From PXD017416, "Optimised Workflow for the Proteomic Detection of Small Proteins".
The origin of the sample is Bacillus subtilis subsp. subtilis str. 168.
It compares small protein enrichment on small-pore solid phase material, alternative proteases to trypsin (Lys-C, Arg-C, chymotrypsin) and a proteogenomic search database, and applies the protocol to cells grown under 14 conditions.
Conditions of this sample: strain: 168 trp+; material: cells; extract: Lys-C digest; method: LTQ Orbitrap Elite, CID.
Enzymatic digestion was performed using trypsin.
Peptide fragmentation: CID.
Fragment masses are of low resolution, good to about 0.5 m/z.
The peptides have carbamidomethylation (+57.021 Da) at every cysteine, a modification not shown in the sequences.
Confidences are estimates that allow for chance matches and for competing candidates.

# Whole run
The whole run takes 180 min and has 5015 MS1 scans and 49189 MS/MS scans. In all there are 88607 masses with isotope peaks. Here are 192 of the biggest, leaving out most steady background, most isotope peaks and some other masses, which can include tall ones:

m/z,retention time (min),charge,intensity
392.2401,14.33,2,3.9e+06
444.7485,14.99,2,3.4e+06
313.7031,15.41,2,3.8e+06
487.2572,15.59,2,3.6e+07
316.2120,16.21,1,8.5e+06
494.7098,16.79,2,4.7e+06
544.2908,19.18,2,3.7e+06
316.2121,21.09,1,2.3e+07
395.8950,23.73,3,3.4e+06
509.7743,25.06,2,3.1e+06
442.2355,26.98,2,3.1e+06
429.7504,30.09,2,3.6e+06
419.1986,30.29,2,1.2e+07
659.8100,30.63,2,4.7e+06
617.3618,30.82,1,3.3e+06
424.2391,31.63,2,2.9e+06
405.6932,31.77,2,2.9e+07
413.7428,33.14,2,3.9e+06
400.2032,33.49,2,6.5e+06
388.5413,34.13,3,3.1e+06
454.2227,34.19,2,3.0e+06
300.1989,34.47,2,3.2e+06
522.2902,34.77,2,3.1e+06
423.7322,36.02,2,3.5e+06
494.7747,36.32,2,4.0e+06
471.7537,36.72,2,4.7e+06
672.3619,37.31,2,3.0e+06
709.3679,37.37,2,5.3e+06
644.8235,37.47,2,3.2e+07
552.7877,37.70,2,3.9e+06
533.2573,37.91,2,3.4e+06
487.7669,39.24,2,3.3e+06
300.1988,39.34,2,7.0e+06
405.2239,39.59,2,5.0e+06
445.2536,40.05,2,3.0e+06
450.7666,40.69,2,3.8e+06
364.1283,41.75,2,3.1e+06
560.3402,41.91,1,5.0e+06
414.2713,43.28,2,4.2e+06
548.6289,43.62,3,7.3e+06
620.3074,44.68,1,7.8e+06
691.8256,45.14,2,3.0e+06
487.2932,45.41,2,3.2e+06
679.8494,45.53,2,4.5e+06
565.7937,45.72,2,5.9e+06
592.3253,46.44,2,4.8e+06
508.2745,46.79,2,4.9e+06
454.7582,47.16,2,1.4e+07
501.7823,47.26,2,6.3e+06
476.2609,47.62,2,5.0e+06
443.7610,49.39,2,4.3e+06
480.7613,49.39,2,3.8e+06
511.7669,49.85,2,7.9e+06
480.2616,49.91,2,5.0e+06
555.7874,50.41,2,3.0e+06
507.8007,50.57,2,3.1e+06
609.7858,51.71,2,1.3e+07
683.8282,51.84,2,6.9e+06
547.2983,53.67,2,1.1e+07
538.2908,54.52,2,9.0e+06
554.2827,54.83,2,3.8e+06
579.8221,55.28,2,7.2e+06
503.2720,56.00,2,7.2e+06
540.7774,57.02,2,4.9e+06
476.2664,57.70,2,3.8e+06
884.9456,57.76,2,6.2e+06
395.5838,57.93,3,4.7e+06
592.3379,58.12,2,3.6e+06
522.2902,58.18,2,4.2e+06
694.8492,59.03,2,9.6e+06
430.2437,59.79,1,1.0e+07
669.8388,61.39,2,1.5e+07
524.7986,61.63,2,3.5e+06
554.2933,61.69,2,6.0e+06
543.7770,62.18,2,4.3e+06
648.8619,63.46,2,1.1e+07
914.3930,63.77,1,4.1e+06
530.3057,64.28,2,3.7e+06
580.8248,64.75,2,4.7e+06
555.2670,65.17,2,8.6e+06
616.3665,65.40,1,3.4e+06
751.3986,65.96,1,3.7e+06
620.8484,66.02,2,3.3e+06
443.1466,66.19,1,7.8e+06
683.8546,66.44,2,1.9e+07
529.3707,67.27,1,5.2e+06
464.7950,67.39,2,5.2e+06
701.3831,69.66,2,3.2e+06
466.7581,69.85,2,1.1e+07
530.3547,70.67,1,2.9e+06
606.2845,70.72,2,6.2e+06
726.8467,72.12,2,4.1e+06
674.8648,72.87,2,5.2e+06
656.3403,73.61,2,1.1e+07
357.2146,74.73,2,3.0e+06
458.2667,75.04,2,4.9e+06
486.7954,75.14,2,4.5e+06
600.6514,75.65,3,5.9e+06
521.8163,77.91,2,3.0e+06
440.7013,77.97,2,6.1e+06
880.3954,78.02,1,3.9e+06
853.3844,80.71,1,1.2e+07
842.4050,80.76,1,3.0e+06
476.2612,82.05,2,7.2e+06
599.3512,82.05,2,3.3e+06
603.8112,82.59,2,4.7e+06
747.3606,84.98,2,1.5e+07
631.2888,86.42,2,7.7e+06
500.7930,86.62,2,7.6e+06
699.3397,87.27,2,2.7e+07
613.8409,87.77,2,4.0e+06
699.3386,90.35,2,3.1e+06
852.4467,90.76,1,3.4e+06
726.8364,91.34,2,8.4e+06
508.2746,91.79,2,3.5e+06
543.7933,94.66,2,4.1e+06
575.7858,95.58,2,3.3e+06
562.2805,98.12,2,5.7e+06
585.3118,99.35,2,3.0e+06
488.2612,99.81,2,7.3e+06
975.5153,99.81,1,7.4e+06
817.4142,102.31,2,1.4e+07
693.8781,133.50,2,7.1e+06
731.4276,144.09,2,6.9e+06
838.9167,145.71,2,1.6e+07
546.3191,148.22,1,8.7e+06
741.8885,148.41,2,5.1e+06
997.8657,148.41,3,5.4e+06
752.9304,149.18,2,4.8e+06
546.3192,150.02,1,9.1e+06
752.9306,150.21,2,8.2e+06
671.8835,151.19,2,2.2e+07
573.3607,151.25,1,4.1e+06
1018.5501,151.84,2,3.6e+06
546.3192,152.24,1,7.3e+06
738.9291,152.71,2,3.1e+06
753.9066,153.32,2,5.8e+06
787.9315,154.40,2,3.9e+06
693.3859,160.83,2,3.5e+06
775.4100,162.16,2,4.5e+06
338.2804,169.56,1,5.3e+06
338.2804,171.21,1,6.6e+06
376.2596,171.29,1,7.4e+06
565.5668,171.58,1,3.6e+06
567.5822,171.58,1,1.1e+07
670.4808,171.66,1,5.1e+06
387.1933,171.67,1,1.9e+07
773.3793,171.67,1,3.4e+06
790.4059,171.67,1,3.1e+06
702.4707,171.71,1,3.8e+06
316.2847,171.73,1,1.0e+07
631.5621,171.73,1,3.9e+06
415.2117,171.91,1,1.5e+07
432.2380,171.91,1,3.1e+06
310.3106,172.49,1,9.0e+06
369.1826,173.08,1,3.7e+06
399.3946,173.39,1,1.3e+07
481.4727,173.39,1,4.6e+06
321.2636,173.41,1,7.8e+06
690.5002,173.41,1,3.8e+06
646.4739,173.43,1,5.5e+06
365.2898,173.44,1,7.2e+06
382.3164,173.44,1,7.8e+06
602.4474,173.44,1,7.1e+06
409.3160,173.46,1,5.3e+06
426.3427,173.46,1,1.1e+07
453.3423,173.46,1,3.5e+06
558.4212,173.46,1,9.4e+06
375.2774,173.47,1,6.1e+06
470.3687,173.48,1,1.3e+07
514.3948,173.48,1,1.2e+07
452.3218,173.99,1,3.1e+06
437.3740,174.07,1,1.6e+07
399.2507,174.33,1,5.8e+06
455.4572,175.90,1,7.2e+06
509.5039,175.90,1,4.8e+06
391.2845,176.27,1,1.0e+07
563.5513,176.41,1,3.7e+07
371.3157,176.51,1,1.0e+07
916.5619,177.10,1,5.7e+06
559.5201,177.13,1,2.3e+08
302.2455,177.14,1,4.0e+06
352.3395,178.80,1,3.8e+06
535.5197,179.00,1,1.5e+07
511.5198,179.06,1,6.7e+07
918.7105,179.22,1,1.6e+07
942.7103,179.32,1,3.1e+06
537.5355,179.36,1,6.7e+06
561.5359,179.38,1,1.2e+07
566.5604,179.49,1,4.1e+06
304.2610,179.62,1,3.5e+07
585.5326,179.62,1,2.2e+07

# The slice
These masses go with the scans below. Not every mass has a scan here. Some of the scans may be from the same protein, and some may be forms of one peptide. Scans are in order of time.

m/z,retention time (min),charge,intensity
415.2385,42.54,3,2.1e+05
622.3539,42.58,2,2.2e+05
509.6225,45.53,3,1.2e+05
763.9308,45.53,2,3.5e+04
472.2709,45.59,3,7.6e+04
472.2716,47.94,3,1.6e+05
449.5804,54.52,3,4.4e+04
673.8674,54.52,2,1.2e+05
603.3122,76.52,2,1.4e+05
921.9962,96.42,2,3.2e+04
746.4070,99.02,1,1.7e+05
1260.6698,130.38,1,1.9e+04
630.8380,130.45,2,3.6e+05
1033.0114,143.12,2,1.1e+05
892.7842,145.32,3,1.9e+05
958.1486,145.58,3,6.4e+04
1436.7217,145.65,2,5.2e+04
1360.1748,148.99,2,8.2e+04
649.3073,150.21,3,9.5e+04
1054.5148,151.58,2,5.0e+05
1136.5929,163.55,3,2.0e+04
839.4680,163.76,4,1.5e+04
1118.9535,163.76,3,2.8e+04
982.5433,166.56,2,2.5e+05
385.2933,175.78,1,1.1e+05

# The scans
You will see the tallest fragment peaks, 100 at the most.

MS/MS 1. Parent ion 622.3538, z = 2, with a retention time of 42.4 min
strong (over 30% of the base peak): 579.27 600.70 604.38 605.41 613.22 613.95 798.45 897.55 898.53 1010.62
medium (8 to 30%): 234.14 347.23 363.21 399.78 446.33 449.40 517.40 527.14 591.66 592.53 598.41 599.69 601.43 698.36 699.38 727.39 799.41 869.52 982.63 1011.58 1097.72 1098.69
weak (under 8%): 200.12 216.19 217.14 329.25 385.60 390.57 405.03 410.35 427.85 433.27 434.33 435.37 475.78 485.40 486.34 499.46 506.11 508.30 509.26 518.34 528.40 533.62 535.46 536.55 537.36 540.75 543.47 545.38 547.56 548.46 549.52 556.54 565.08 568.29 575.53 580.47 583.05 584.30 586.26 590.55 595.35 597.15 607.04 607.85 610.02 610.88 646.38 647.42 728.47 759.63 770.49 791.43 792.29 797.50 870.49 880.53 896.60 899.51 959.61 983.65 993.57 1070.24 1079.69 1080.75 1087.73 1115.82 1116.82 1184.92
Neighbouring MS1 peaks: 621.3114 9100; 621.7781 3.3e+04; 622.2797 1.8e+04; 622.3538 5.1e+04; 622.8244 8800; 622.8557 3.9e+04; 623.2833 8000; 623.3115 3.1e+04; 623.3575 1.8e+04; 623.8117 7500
Ion assignments: y2-H2O at 216.19 | y2 at 234.14 | y3-H2O at 329.25 | y3 at 347.23 | b7^2 at 399.78 | y4 at 446.33 | b8^2 at 449.40 | b4 at 485.40 | b4 isotope at 486.34 | y5-H2O at 499.46 | y5 at 517.40 | y5 isotope at 518.34 | b5 at 598.41 | p-H2O^2 at 613.22 | y6 at 646.38 | y6 isotope at 647.42 | b6 at 727.39 | b6 isotope at 728.47 | a7 at 770.49 | b7 at 798.45 | b7 isotope at 799.41 | a8 at 869.52 | b8-NH3 at 880.53 | b8 at 897.55 | b8 isotope at 898.53 | y9 at 959.61 | a9 at 982.63 | b9-NH3 at 993.57 | b9 at 1010.62 | b9 isotope at 1011.58 | b10-H2O at 1079.69 | y10 at 1087.73 | b10 at 1097.72 | b10 isotope at 1098.69
Top hit: RQAELEAVISK (secure, 99%)
From: Manganese-dependent inorganic pyrophosphatase (ppaC, P37487)

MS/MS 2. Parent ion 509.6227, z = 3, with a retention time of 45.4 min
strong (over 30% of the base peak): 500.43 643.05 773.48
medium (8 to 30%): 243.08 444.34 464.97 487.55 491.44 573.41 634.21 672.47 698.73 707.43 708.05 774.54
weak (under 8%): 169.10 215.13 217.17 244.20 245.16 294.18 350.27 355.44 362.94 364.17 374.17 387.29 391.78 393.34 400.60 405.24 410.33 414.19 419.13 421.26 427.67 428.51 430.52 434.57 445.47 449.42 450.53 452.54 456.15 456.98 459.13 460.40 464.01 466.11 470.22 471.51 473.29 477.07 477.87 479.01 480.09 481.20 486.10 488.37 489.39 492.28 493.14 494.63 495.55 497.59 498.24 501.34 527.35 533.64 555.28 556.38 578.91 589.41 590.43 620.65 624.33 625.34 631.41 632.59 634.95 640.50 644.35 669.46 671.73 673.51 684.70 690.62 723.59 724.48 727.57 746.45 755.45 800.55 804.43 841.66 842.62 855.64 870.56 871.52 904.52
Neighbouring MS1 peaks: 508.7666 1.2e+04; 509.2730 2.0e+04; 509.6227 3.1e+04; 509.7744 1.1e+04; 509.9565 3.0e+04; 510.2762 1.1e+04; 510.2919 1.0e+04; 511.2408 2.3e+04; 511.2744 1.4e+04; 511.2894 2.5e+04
Ion assignments: b2 at 243.08 | y4 at 444.34 | y4 isotope at 445.47 | y9^2 at 500.43 | b4 at 527.35 | y5 at 573.41 | y11-H2O^2 at 634.21 | b5 at 640.50 | y11^2 at 643.05 | y6 at 672.47 | y6 isotope at 673.51 | y12-H2O^2 at 698.73 | y12^2 at 707.43 | b6 at 727.57 | y7 at 800.55 | b7 at 855.64
Top hit: IEQRLSQVEPISK (secure, 99%)
From: 33 kDa chaperonin (hslO, P37565)

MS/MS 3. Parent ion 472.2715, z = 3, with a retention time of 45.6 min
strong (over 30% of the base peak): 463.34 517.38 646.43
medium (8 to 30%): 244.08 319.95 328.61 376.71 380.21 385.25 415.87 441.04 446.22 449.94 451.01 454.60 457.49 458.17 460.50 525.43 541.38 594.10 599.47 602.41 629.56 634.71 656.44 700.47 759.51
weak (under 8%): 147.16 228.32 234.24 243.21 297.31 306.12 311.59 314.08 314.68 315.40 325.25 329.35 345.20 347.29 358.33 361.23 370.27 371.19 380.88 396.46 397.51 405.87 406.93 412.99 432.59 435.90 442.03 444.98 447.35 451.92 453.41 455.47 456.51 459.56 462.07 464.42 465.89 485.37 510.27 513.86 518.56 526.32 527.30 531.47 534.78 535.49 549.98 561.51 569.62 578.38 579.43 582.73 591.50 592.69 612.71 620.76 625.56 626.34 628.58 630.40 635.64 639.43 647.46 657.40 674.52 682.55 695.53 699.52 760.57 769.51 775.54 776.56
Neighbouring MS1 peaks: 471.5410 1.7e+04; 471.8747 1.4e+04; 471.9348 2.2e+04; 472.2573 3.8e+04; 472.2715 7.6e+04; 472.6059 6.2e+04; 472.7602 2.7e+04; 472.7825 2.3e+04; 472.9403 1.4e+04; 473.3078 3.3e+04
Ion assignments: y1 at 147.16 | y2 at 234.24 | y3 at 347.29 | y7^2 at 380.21 | b6^2 at 385.25 | y4 at 446.22 | y4 isotope at 447.35 | b7^2 at 449.94 | y5 at 517.38 | y5 isotope at 518.56 | b4 at 527.30 | y6 at 646.43 | y6 isotope at 647.46 | b5 at 656.44 | b5 isotope at 657.40 | y7 at 759.51 | y7 isotope at 760.57 | b6 at 769.51
Top hit: [+43.0058]-KRQAELEAVISK (uncertain, 45%); K[+43.0058]RQAELEAVISK (outside chance, 15%)
The site of the modification is ambiguous.
From: Manganese-dependent inorganic pyrophosphatase (ppaC, P37487), if the peptide is right

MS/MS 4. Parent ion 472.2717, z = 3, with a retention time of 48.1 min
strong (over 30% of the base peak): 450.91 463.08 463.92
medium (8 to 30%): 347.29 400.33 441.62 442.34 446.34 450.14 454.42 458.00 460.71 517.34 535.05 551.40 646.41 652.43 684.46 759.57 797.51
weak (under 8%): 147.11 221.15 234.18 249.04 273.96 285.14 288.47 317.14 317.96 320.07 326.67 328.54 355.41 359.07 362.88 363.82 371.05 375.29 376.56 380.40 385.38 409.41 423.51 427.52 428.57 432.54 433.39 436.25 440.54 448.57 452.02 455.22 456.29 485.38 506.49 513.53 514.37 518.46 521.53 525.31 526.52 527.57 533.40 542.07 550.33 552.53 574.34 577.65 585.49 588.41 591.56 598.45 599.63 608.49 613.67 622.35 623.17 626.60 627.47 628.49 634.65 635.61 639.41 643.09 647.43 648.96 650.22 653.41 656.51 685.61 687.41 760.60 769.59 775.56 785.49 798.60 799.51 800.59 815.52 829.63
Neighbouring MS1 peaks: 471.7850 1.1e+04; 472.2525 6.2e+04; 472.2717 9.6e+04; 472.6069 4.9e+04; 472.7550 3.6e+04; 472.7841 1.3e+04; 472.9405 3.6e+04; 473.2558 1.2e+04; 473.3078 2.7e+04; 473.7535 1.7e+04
Ion assignments: y1 at 147.11 | y2 at 234.18 | y3 at 347.29 | y4 at 446.34 | b7^2 at 450.14 | y5 at 517.34 | y5 isotope at 518.46 | b9^2 at 535.05 | y6 at 646.41 | y6 isotope at 647.43 | y7 at 759.57 | y7 isotope at 760.60
Top hit: [+43.0058]-KRQAELEAVISK (uncertain, 50%); K[+43.0058]RQAELEAVISK (outside chance, 30%)
The site of the modification is ambiguous.
From: Manganese-dependent inorganic pyrophosphatase (ppaC, P37487), if the peptide is right

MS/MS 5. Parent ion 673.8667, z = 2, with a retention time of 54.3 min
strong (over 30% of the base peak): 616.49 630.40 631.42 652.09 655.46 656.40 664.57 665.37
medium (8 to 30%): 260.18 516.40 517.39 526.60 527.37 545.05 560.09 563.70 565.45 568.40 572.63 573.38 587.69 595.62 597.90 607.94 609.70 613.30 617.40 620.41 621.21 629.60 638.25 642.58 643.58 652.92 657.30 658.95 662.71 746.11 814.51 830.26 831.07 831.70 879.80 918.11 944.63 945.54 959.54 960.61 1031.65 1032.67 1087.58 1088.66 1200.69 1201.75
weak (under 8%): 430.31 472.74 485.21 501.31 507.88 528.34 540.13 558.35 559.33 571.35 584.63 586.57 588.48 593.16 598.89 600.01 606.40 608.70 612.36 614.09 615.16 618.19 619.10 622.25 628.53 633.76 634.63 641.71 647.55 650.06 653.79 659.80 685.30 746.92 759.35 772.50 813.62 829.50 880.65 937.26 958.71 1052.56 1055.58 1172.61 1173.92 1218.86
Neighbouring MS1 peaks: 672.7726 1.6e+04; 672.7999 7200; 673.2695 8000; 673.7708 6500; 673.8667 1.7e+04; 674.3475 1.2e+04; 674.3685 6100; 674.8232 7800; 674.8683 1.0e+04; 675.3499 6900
Ion assignments: y2 at 260.18 | b5 or y9^2 at 516.40 | y4 at 517.39 | y5-NH3 at 571.35 | y11^2 at 616.49 | p-H2O^2 at 664.57 | b7 at 759.35 | y7-NH3 at 814.51 | y8 at 944.63 | b9 at 959.54 | b9 isotope at 960.61 | y9 at 1031.65 | y9 isotope at 1032.67 | b10 at 1087.58 | b10 isotope at 1088.66 | b11 at 1200.69 | b11 isotope at 1201.75
Top hit: DSISLSRAEQLK (secure, 99%)
From: Putative dipeptidase YkvY (ykvY, O31689)

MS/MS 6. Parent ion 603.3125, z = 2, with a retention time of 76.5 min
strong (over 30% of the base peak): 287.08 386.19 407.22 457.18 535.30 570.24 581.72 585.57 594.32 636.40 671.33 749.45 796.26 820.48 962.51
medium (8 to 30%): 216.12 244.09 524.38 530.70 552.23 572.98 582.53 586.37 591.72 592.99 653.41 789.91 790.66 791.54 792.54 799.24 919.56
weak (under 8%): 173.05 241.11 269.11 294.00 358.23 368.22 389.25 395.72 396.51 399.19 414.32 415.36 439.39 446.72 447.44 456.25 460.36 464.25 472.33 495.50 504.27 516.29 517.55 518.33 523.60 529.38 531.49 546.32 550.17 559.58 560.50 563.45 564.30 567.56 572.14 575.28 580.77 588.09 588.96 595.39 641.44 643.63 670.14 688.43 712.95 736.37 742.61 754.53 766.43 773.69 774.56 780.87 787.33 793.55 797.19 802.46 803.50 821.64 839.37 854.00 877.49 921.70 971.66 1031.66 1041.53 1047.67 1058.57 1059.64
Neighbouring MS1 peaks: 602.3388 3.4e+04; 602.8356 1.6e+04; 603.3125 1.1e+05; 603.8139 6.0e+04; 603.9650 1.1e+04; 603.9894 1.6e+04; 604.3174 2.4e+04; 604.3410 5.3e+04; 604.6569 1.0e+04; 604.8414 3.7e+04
Ion assignments: b2 at 216.12 | y2 at 244.09 | b3-H2O at 269.11 | b3 at 287.08 | a4 at 358.23 | b4-H2O at 368.22 | b4 at 386.19 | y3-H2O at 389.25 | y3 at 407.22 | b5 at 457.18 | y10^2 at 524.38 | y4 at 535.30 | b6-H2O at 552.23 | b6 at 570.24 | p-H2O^2 at 594.32 | y5 at 636.40 | b7-H2O at 653.41 | b7 at 671.33 | y6 at 749.45 | y7-H2O at 802.46 | y7 at 820.48 | y7 isotope at 821.64 | y8 at 919.56 | b9 at 962.51 | b10-H2O at 1041.53 | y10 at 1047.67 | b10 at 1059.64
Top hit: [+43.0058]-DGAVALTQYPK (probable, 90%)
From: Putative dipeptidase YkvY (ykvY, O31689)

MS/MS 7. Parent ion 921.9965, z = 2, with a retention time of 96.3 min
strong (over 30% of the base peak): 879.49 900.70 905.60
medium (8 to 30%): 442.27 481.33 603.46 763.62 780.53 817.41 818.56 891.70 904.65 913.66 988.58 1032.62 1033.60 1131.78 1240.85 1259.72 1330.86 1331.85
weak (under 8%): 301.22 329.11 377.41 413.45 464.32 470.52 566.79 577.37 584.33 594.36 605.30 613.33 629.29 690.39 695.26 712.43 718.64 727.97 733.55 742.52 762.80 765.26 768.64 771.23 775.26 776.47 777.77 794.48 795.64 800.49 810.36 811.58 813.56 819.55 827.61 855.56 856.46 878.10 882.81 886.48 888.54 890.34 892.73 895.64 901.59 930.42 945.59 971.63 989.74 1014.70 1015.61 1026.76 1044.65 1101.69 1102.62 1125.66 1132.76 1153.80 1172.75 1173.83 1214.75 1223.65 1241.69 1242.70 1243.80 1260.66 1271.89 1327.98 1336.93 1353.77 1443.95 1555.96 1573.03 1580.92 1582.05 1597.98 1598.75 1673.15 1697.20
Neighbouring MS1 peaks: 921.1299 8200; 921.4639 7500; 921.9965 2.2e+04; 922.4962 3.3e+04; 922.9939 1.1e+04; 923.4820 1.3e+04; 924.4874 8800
Ion assignments: b5 at 584.33 | y5 at 603.46 | b6 at 712.43 | y6 at 718.64 | b7-NH3 at 794.48 | b7-NH3 isotope at 795.64 | y7-NH3 at 800.49 | b7 at 811.58 | y7 at 817.41 | y7 isotope at 818.56 | y8-H2O at 900.70 | y9-H2O at 1014.70 | y9-NH3 at 1015.61 | b9 at 1026.76 | y9 at 1032.62 | y9 isotope at 1033.60 | b10 at 1125.66 | y10 at 1131.78 | y10 isotope at 1132.76 | b11 at 1240.85 | y11-NH3 at 1242.70 | y11-NH3 isotope at 1243.80 | y11 at 1259.72 | y11 isotope at 1260.66 | y12 at 1330.86 | y12 isotope at 1331.85 | b12-NH3 at 1336.93 | b12 at 1353.77 | y13 at 1443.95 | y14-NH3 at 1555.96 | y14 at 1573.03 | b14-NH3 at 1580.92 | b14-NH3 isotope at 1582.05 | b14 at 1597.98 | b15 at 1697.20
Top hit: [+43.0058]-KVEIAQVNTVDIEDVK (uncertain, 55%); K[+43.0058]VEIAQVNTVDIEDVK (outside chance, 30%)
The site of the modification is ambiguous.
From: Manganese-dependent inorganic pyrophosphatase (ppaC, P37487)

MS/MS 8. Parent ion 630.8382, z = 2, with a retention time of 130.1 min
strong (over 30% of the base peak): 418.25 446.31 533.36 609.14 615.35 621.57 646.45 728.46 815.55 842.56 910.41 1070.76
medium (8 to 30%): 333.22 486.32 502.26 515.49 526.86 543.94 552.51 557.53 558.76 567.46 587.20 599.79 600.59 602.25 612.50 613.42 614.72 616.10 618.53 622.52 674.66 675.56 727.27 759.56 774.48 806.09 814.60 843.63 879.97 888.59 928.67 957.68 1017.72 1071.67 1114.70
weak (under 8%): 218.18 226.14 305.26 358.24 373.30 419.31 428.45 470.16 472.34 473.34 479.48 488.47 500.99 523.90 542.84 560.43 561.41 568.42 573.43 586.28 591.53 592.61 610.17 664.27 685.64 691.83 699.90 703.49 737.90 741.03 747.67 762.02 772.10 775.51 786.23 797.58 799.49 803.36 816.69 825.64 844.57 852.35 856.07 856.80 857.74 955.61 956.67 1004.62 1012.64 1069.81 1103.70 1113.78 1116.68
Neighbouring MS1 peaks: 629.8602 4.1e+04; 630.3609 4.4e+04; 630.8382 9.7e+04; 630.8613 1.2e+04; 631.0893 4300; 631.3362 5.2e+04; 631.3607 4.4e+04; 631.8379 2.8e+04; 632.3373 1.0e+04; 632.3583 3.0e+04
Ion assignments: y2 at 218.18 | b2-H2O at 226.14 | y3 at 333.22 | b3 at 373.30 | y4 at 446.31 | b4 at 502.26 | y5 at 533.36 | b5 at 615.35 | p-H2O^2 at 621.57 | y6 at 646.45 | b6 at 728.46 | y7 at 759.56 | b7 at 815.55 | b7 isotope at 816.69 | y8 at 888.59 | b8 at 928.67 | y9 at 1017.72 | b10 at 1114.70 | y10 at 1116.68
Top hit: [+43.0058]-TVEELISLDAK (probable, 90%)
From: Manganese-dependent inorganic pyrophosphatase (ppaC, P37487)

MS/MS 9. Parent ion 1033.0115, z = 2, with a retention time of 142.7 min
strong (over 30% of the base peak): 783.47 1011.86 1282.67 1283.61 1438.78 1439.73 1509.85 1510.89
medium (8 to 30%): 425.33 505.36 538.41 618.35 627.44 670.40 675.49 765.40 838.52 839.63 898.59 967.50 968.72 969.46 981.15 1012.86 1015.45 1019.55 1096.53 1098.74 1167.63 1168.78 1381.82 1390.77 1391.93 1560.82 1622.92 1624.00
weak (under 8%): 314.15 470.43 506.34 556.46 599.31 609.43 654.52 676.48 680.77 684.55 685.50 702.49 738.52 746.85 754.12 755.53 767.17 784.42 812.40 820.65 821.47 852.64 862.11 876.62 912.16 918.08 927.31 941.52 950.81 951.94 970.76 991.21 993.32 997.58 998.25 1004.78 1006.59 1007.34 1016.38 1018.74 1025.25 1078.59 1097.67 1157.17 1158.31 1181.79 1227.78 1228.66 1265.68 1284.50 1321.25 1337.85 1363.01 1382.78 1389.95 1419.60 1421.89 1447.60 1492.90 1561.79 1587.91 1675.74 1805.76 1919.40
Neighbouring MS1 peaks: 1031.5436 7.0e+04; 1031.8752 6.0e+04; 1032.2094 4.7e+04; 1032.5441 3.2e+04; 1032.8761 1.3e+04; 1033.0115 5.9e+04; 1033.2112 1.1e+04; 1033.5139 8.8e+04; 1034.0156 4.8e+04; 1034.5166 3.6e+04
Ion assignments: b3 at 314.15 | b4-H2O at 425.33 | y4 at 505.36 | y4 isotope at 506.34 | b5-H2O at 538.41 | b5 at 556.46 | b6-H2O at 609.43 | y5 at 618.35 | b6 at 627.44 | y6 at 675.49 | y6 isotope at 676.48 | b7 at 684.55 | b8-H2O at 765.40 | b8 at 783.47 | b8 isotope at 784.42 | y7 at 838.52 | y7 isotope at 839.63 | y16^2 at 876.62 | b9 at 898.59 | y17^2 at 912.16 | a10 at 941.52 | y8 at 967.50 | b10 at 969.46 | y9-H2O at 1078.59 | y9 at 1096.53 | y9 isotope at 1097.67 | b11 at 1098.74 | y10 at 1167.63 | y10 isotope at 1168.78 | b12 at 1227.78 | y11-NH3 at 1265.68 | y11 at 1282.67 | y11 isotope at 1283.61 | y12 at 1381.82 | y12 isotope at 1382.78 | b13 at 1390.77 | y13 at 1438.78 | y13 isotope at 1439.73 | b14 at 1447.60 | y14 at 1509.85 | y14 isotope at 1510.89 | b15 at 1560.82 | b15 isotope at 1561.79 | y15 at 1622.92 | y15 isotope at 1624.00
Top hit: ELAEIAGVDAEEYGLNMLK (secure, 99%)
From: Manganese-dependent inorganic pyrophosphatase (ppaC, P37487)

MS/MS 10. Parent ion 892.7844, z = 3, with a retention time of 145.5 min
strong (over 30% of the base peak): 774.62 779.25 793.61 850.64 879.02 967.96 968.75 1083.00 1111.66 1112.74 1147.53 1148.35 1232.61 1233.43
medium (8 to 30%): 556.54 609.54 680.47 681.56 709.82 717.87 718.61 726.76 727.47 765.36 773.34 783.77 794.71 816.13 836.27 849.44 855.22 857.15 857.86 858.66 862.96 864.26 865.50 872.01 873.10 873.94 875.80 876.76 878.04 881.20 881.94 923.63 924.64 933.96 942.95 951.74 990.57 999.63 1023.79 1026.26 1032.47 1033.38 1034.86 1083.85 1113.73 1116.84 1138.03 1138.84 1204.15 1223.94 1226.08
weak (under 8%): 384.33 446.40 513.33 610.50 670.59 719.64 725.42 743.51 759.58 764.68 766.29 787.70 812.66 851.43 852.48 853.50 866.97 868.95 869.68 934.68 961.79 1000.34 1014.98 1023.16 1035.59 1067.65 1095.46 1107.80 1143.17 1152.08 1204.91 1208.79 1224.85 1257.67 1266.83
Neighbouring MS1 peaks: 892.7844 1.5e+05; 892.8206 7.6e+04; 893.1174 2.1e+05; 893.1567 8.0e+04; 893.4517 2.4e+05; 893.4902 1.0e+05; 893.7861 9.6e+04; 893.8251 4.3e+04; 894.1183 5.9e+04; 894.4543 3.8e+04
Ion assignments: y4 at 446.40 | y10^2 at 556.54 | y5 at 609.54 | y5 isotope at 610.50 | y6 at 680.47 | b14-H2O^2 at 774.62 | b14^2 at 783.77 | y7 at 793.61 | y7 isotope at 794.71 | b8 at 923.63 | y9 at 951.74 | b19^2 at 1034.86 | y10 at 1111.66 | y10 isotope at 1112.74 | y22^2 at 1226.08
Top hit: ILIFGHQNPDTDTICSAIAYADLK (secure, 99%)
From: Manganese-dependent inorganic pyrophosphatase (ppaC, P37487)

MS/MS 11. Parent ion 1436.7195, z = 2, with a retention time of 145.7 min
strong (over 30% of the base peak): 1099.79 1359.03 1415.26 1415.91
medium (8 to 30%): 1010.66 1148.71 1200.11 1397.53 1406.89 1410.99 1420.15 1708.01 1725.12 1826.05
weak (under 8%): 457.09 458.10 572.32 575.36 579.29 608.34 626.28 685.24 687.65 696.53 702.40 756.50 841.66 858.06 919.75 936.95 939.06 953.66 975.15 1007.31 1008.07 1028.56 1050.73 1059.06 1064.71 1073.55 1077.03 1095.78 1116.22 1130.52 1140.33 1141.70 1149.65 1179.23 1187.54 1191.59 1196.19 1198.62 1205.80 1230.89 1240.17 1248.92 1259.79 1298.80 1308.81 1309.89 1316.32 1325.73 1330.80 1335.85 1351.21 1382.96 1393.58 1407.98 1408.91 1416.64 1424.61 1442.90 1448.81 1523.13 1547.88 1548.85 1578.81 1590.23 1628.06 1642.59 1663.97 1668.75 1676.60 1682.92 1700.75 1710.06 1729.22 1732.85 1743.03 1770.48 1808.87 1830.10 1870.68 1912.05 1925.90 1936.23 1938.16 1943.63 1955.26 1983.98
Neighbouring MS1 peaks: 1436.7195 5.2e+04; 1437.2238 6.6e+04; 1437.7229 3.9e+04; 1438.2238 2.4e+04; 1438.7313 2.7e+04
Ion assignments: b4-NH3 at 458.10 | y4 at 572.32 | y6 at 756.50 | b9-NH3 at 1010.66 | y19^2 at 1099.79 | y9-H2O at 1130.52 | y9 at 1148.71 | y9 isotope at 1149.65 | b12-NH3 at 1308.81 | b12-NH3 isotope at 1309.89 | b12 at 1325.73 | y24^2 at 1359.03 | b13-H2O at 1406.89 | b13-H2O isotope at 1407.98 | y12 at 1448.81 | y13 at 1547.88 | y13 isotope at 1548.85 | b15-NH3 at 1578.81 | b16-NH3 at 1708.01 | b16 at 1725.12 | y15 at 1732.85 | b17-NH3 at 1808.87 | b17 at 1826.05 | y17-H2O at 1983.98
Top hit: [+43.0058]-LGFNAEPVRLGQVNGETQYALDYFK (probable, 85%)
From: Manganese-dependent inorganic pyrophosphatase (ppaC, P37487)

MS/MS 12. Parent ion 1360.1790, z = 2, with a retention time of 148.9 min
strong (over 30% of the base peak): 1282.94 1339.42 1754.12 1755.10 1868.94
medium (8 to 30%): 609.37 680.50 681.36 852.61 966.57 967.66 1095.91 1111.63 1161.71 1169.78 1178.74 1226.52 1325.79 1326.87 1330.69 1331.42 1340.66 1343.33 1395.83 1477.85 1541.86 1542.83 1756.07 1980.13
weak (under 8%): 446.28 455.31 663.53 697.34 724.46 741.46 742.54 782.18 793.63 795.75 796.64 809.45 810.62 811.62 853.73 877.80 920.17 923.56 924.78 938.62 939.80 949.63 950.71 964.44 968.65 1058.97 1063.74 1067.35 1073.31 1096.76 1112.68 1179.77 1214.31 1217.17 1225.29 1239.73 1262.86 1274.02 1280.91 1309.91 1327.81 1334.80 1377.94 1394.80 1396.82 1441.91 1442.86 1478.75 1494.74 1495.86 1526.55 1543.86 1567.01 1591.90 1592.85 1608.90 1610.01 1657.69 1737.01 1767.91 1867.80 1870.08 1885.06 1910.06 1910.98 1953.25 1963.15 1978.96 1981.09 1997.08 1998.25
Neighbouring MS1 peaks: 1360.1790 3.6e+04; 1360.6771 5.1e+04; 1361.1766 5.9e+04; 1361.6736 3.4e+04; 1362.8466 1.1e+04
Relative to scan 10, the neutral mass is about 43.01 Da heavier. Recurring here: scan 10's y4, y5, y6, y7 and y10. Moved by the same mass: scan 10's b8 to 966.57.
Ion assignments: y4 at 446.28 | y5 at 609.37 | y6 at 680.50 | b6 at 724.46 | y7 at 793.63 | b7 at 852.61 | b7 isotope at 853.73 | a8 at 938.62 | b8-NH3 at 949.63 | b8 at 966.57 | b9 at 1063.74 | y20^2 at 1095.91 | y10 at 1111.63 | y10 isotope at 1112.68 | b10-NH3 at 1161.71 | b10 at 1178.74 | b10 isotope at 1179.77 | b11-NH3 at 1262.86 | y12 at 1325.79 | y12 isotope at 1326.87 | b12 at 1394.80 | b13-H2O at 1477.85 | b13 at 1495.86 | y14 at 1541.86 | y14 isotope at 1542.83 | b14-NH3 at 1591.90 | b14 at 1608.90 | y16-NH3 at 1737.01 | y16 at 1754.12 | b17-NH3 at 1910.06 | b17-NH3 isotope at 1910.98 | y18-NH3 at 1978.96
Top hit: [+43.0058]-ILIFGHQNPDTDTICSAIAYADLK (favoured, 80%)
From: Manganese-dependent inorganic pyrophosphatase (ppaC, P37487), if the peptide is right

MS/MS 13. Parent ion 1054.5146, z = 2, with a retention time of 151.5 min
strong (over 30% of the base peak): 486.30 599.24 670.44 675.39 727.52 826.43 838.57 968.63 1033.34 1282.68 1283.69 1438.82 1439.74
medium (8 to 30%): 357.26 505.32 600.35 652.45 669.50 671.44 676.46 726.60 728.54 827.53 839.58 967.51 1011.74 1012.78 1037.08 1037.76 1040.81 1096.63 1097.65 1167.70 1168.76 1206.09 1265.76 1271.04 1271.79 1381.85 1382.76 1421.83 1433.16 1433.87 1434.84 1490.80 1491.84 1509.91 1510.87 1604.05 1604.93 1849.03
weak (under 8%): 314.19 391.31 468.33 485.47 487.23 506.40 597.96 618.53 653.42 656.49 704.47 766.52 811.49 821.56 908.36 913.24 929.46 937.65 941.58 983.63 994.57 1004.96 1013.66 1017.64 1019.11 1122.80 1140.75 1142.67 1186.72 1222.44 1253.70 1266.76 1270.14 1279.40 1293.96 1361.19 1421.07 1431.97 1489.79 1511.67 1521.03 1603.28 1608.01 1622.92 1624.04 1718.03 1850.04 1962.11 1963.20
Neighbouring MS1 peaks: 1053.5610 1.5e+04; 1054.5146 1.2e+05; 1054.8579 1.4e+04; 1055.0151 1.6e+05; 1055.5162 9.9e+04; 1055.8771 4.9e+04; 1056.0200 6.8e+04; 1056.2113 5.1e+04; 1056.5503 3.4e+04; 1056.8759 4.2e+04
Compared with scan 9, the neutral mass is about 43.01 Da heavier. The peaks in common include scan 9's y8, y9, y10, y11, y12, y13, y14 and y15. Shifted by that mass: that scan's b3 to 357.26, b5 to 599.24, b6 to 670.44, b7 to 727.52, b8 to 826.43.
Ion assignments: b3 at 357.26 | y3 at 391.31 | b4-H2O at 468.33 | b4 at 486.30 | b4 isotope at 487.23 | y4 at 505.32 | y4 isotope at 506.40 | b5 at 599.24 | b5 isotope at 600.35 | y5 at 618.53 | b6-H2O at 652.45 | b6-H2O isotope at 653.42 | b6 at 670.44 | b6 isotope at 671.44 | y6 at 675.39 | y6 isotope at 676.46 | b7 at 727.52 | b7 isotope at 728.54 | y7-NH3 at 821.56 | b8 at 826.43 | b8 isotope at 827.53 | y7 at 838.57 | y7 isotope at 839.58 | b9 at 941.58 | y8 at 967.51 | y18^2 at 968.63 | b10-H2O at 994.57 | b10 at 1012.78 | b10 isotope at 1013.66 | y9 at 1096.63 | y10 at 1167.70 | y10 isotope at 1168.76 | y11-NH3 at 1265.76 | y11-NH3 isotope at 1266.76 | y11 at 1282.68 | y11 isotope at 1283.69 | y12 at 1381.85 | y12 isotope at 1382.76 | y13-NH3 at 1421.83 | b13 at 1433.87 | y13 at 1438.82 | b14 at 1490.80 | y14-H2O at 1491.84 | y14 at 1509.91 | b15 at 1604.05 | b15 isotope at 1604.93 | y15 at 1622.92 | b16 at 1718.03 | b17 at 1849.03 | b17 isotope at 1850.04 | b18 at 1962.11 | b18 isotope at 1963.20
Top hit: [+43.0058]-ELAEIAGVDAEEYGLNMLK (probable, 90%)
From: Manganese-dependent inorganic pyrophosphatase (ppaC, P37487)

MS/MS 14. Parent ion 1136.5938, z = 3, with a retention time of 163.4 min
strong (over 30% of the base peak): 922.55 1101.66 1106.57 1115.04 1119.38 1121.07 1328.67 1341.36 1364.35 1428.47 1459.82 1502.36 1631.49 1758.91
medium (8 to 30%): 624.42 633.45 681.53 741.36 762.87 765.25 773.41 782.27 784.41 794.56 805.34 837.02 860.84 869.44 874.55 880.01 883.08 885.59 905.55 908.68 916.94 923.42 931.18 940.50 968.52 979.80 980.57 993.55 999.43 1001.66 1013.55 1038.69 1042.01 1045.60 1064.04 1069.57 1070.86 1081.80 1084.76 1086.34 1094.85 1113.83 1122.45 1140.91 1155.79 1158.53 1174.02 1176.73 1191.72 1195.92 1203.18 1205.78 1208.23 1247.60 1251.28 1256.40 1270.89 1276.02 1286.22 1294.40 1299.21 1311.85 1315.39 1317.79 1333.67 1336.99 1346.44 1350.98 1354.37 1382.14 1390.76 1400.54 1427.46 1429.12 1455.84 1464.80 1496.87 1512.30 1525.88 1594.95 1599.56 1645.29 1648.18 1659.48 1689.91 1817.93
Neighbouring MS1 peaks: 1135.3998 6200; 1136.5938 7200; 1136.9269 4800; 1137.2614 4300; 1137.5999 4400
Ion assignments: none
Top hit: none found

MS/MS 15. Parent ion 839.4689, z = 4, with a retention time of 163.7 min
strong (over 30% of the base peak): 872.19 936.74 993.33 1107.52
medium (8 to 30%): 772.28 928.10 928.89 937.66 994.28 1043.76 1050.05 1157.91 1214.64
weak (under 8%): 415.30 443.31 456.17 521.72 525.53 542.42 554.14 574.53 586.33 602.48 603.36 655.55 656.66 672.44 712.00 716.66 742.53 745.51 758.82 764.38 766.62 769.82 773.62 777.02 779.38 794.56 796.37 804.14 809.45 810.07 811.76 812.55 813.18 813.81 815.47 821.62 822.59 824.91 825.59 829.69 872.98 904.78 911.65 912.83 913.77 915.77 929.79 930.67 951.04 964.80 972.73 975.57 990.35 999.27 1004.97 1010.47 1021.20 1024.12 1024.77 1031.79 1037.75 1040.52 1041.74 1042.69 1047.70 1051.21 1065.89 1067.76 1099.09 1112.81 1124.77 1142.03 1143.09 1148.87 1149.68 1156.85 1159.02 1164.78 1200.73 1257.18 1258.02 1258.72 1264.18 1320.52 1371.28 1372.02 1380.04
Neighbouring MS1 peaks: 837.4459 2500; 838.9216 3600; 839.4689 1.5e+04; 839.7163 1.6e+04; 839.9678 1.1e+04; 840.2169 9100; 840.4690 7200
Ion assignments: y5 at 574.53 | b6 at 716.66 | y22^3 at 772.28 | b7 at 829.69 | y17^2 at 872.19 | y18^2 at 936.74 | y19^2 at 993.33 | y20^2 at 1050.05 | y21^2 at 1107.52 | y22^2 at 1157.91 | y23^2 at 1214.64 | b11 at 1258.02
Top hit: NLDLFLLVITDILENDSLALAIGNEAAKVEK (probable, 90%)
From: Manganese-dependent inorganic pyrophosphatase (ppaC, P37487)

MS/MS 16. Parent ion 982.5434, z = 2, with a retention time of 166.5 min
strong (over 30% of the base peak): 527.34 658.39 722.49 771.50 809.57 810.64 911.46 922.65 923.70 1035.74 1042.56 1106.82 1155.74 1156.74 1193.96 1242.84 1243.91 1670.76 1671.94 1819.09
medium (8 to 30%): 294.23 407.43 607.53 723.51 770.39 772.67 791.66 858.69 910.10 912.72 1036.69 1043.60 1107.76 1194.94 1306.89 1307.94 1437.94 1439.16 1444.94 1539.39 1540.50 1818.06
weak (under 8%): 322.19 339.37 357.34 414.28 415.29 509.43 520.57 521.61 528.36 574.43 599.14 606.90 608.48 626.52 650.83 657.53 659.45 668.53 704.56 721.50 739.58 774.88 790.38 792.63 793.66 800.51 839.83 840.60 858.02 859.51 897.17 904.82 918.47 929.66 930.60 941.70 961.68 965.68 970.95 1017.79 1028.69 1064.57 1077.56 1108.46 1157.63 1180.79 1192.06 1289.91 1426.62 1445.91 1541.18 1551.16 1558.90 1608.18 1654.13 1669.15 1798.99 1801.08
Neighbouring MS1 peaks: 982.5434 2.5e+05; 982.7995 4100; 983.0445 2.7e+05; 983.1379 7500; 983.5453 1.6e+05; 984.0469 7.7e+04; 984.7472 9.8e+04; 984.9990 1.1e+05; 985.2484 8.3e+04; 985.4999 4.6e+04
Ion assignments: y2 at 294.23 | b3-H2O at 339.37 | b3 at 357.34 | y3 at 407.43 | b4 at 414.28 | y4 at 520.57 | y4 isotope at 521.61 | b5 at 527.34 | b5 isotope at 528.36 | y5 at 607.53 | b6 at 658.39 | b6 isotope at 659.45 | y6-H2O at 704.56 | y6 at 722.49 | y6 isotope at 723.51 | b7 at 771.50 | b7 isotope at 772.67 | y7 at 809.57 | y7 isotope at 810.64 | b8-H2O at 840.60 | b8 at 858.69 | b8 isotope at 859.51 | y8 at 922.65 | b9 at 929.66 | b9 isotope at 930.60 | y9-H2O at 1017.79 | y9 at 1035.74 | y9 isotope at 1036.69 | b10 at 1042.56 | b10 isotope at 1043.60 | y10 at 1106.82 | y10 isotope at 1107.76 | b11 at 1155.74 | b11 isotope at 1156.74 | y11 at 1193.96 | y11 isotope at 1194.94 | b12 at 1242.84 | b12 isotope at 1243.91 | y12-NH3 at 1289.91 | y12 at 1306.89 | y12 isotope at 1307.94 | y13 at 1437.94 | b14 at 1444.94 | b14 isotope at 1445.91 | b17-NH3 at 1801.08 | b17 at 1818.06
Top hit: [+43.0058]-EIAGLMLSAIISDSLLFK (probable, 90%)
From: Manganese-dependent inorganic pyrophosphatase (ppaC, P37487)

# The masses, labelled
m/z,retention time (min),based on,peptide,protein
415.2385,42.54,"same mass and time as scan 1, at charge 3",RQAELEAVISK,ppaC
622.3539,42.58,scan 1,RQAELEAVISK,ppaC
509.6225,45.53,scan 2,IEQRLSQVEPISK,hslO
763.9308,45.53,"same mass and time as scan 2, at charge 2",IEQRLSQVEPISK,hslO
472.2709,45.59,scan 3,[+43.0058]-KRQAELEAVISK (only a guess),"ppaC, if the peptide is right"
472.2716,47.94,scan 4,[+43.0058]-KRQAELEAVISK (only a guess),"ppaC, if the peptide is right"
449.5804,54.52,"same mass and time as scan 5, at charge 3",DSISLSRAEQLK,ykvY
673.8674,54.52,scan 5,DSISLSRAEQLK,ykvY
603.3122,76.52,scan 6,[+43.0058]-DGAVALTQYPK,ykvY
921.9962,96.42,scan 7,[+43.0058]-KVEIAQVNTVDIEDVK (site uncertain),ppaC
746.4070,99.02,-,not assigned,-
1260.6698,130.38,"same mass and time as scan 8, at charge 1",[+43.0058]-TVEELISLDAK,ppaC
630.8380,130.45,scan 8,[+43.0058]-TVEELISLDAK,ppaC
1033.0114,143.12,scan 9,ELAEIAGVDAEEYGLNMLK,ppaC
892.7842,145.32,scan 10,ILIFGHQNPDTDTICSAIAYADLK,ppaC
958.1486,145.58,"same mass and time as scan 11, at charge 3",[+43.0058]-LGFNAEPVRLGQVNGETQYALDYFK,ppaC
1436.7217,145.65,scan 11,[+43.0058]-LGFNAEPVRLGQVNGETQYALDYFK,ppaC
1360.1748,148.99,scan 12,[+43.0058]-ILIFGHQNPDTDTICSAIAYADLK (uncertain),"ppaC, if the peptide is right"
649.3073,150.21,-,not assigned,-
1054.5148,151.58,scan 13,[+43.0058]-ELAEIAGVDAEEYGLNMLK,ppaC
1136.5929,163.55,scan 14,not assigned,-
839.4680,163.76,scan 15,NLDLFLLVITDILENDSLALAIGNEAAKVEK,ppaC
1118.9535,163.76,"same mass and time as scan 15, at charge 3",NLDLFLLVITDILENDSLALAIGNEAAKVEK,ppaC
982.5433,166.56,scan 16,[+43.0058]-EIAGLMLSAIISDSLLFK,ppaC
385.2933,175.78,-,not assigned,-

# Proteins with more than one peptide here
- Scans 1, 7, 8, 9, 10, 11, 13, 15 and 16: 8 peptides of Manganese-dependent inorganic pyrophosphatase (ppaC, P37487). These scans cover residues 4-27, 30-54, 137-154, 168-186, 195-205, 213-228, 230-240 and 246-276 of its 309 residues. Scans 3, 4 and 12 may belong here too.
- Scans 5 and 6: 2 peptides of Putative dipeptidase YkvY (ykvY, O31689). These scans cover residues 105-116 and 348-358 of its 363 residues.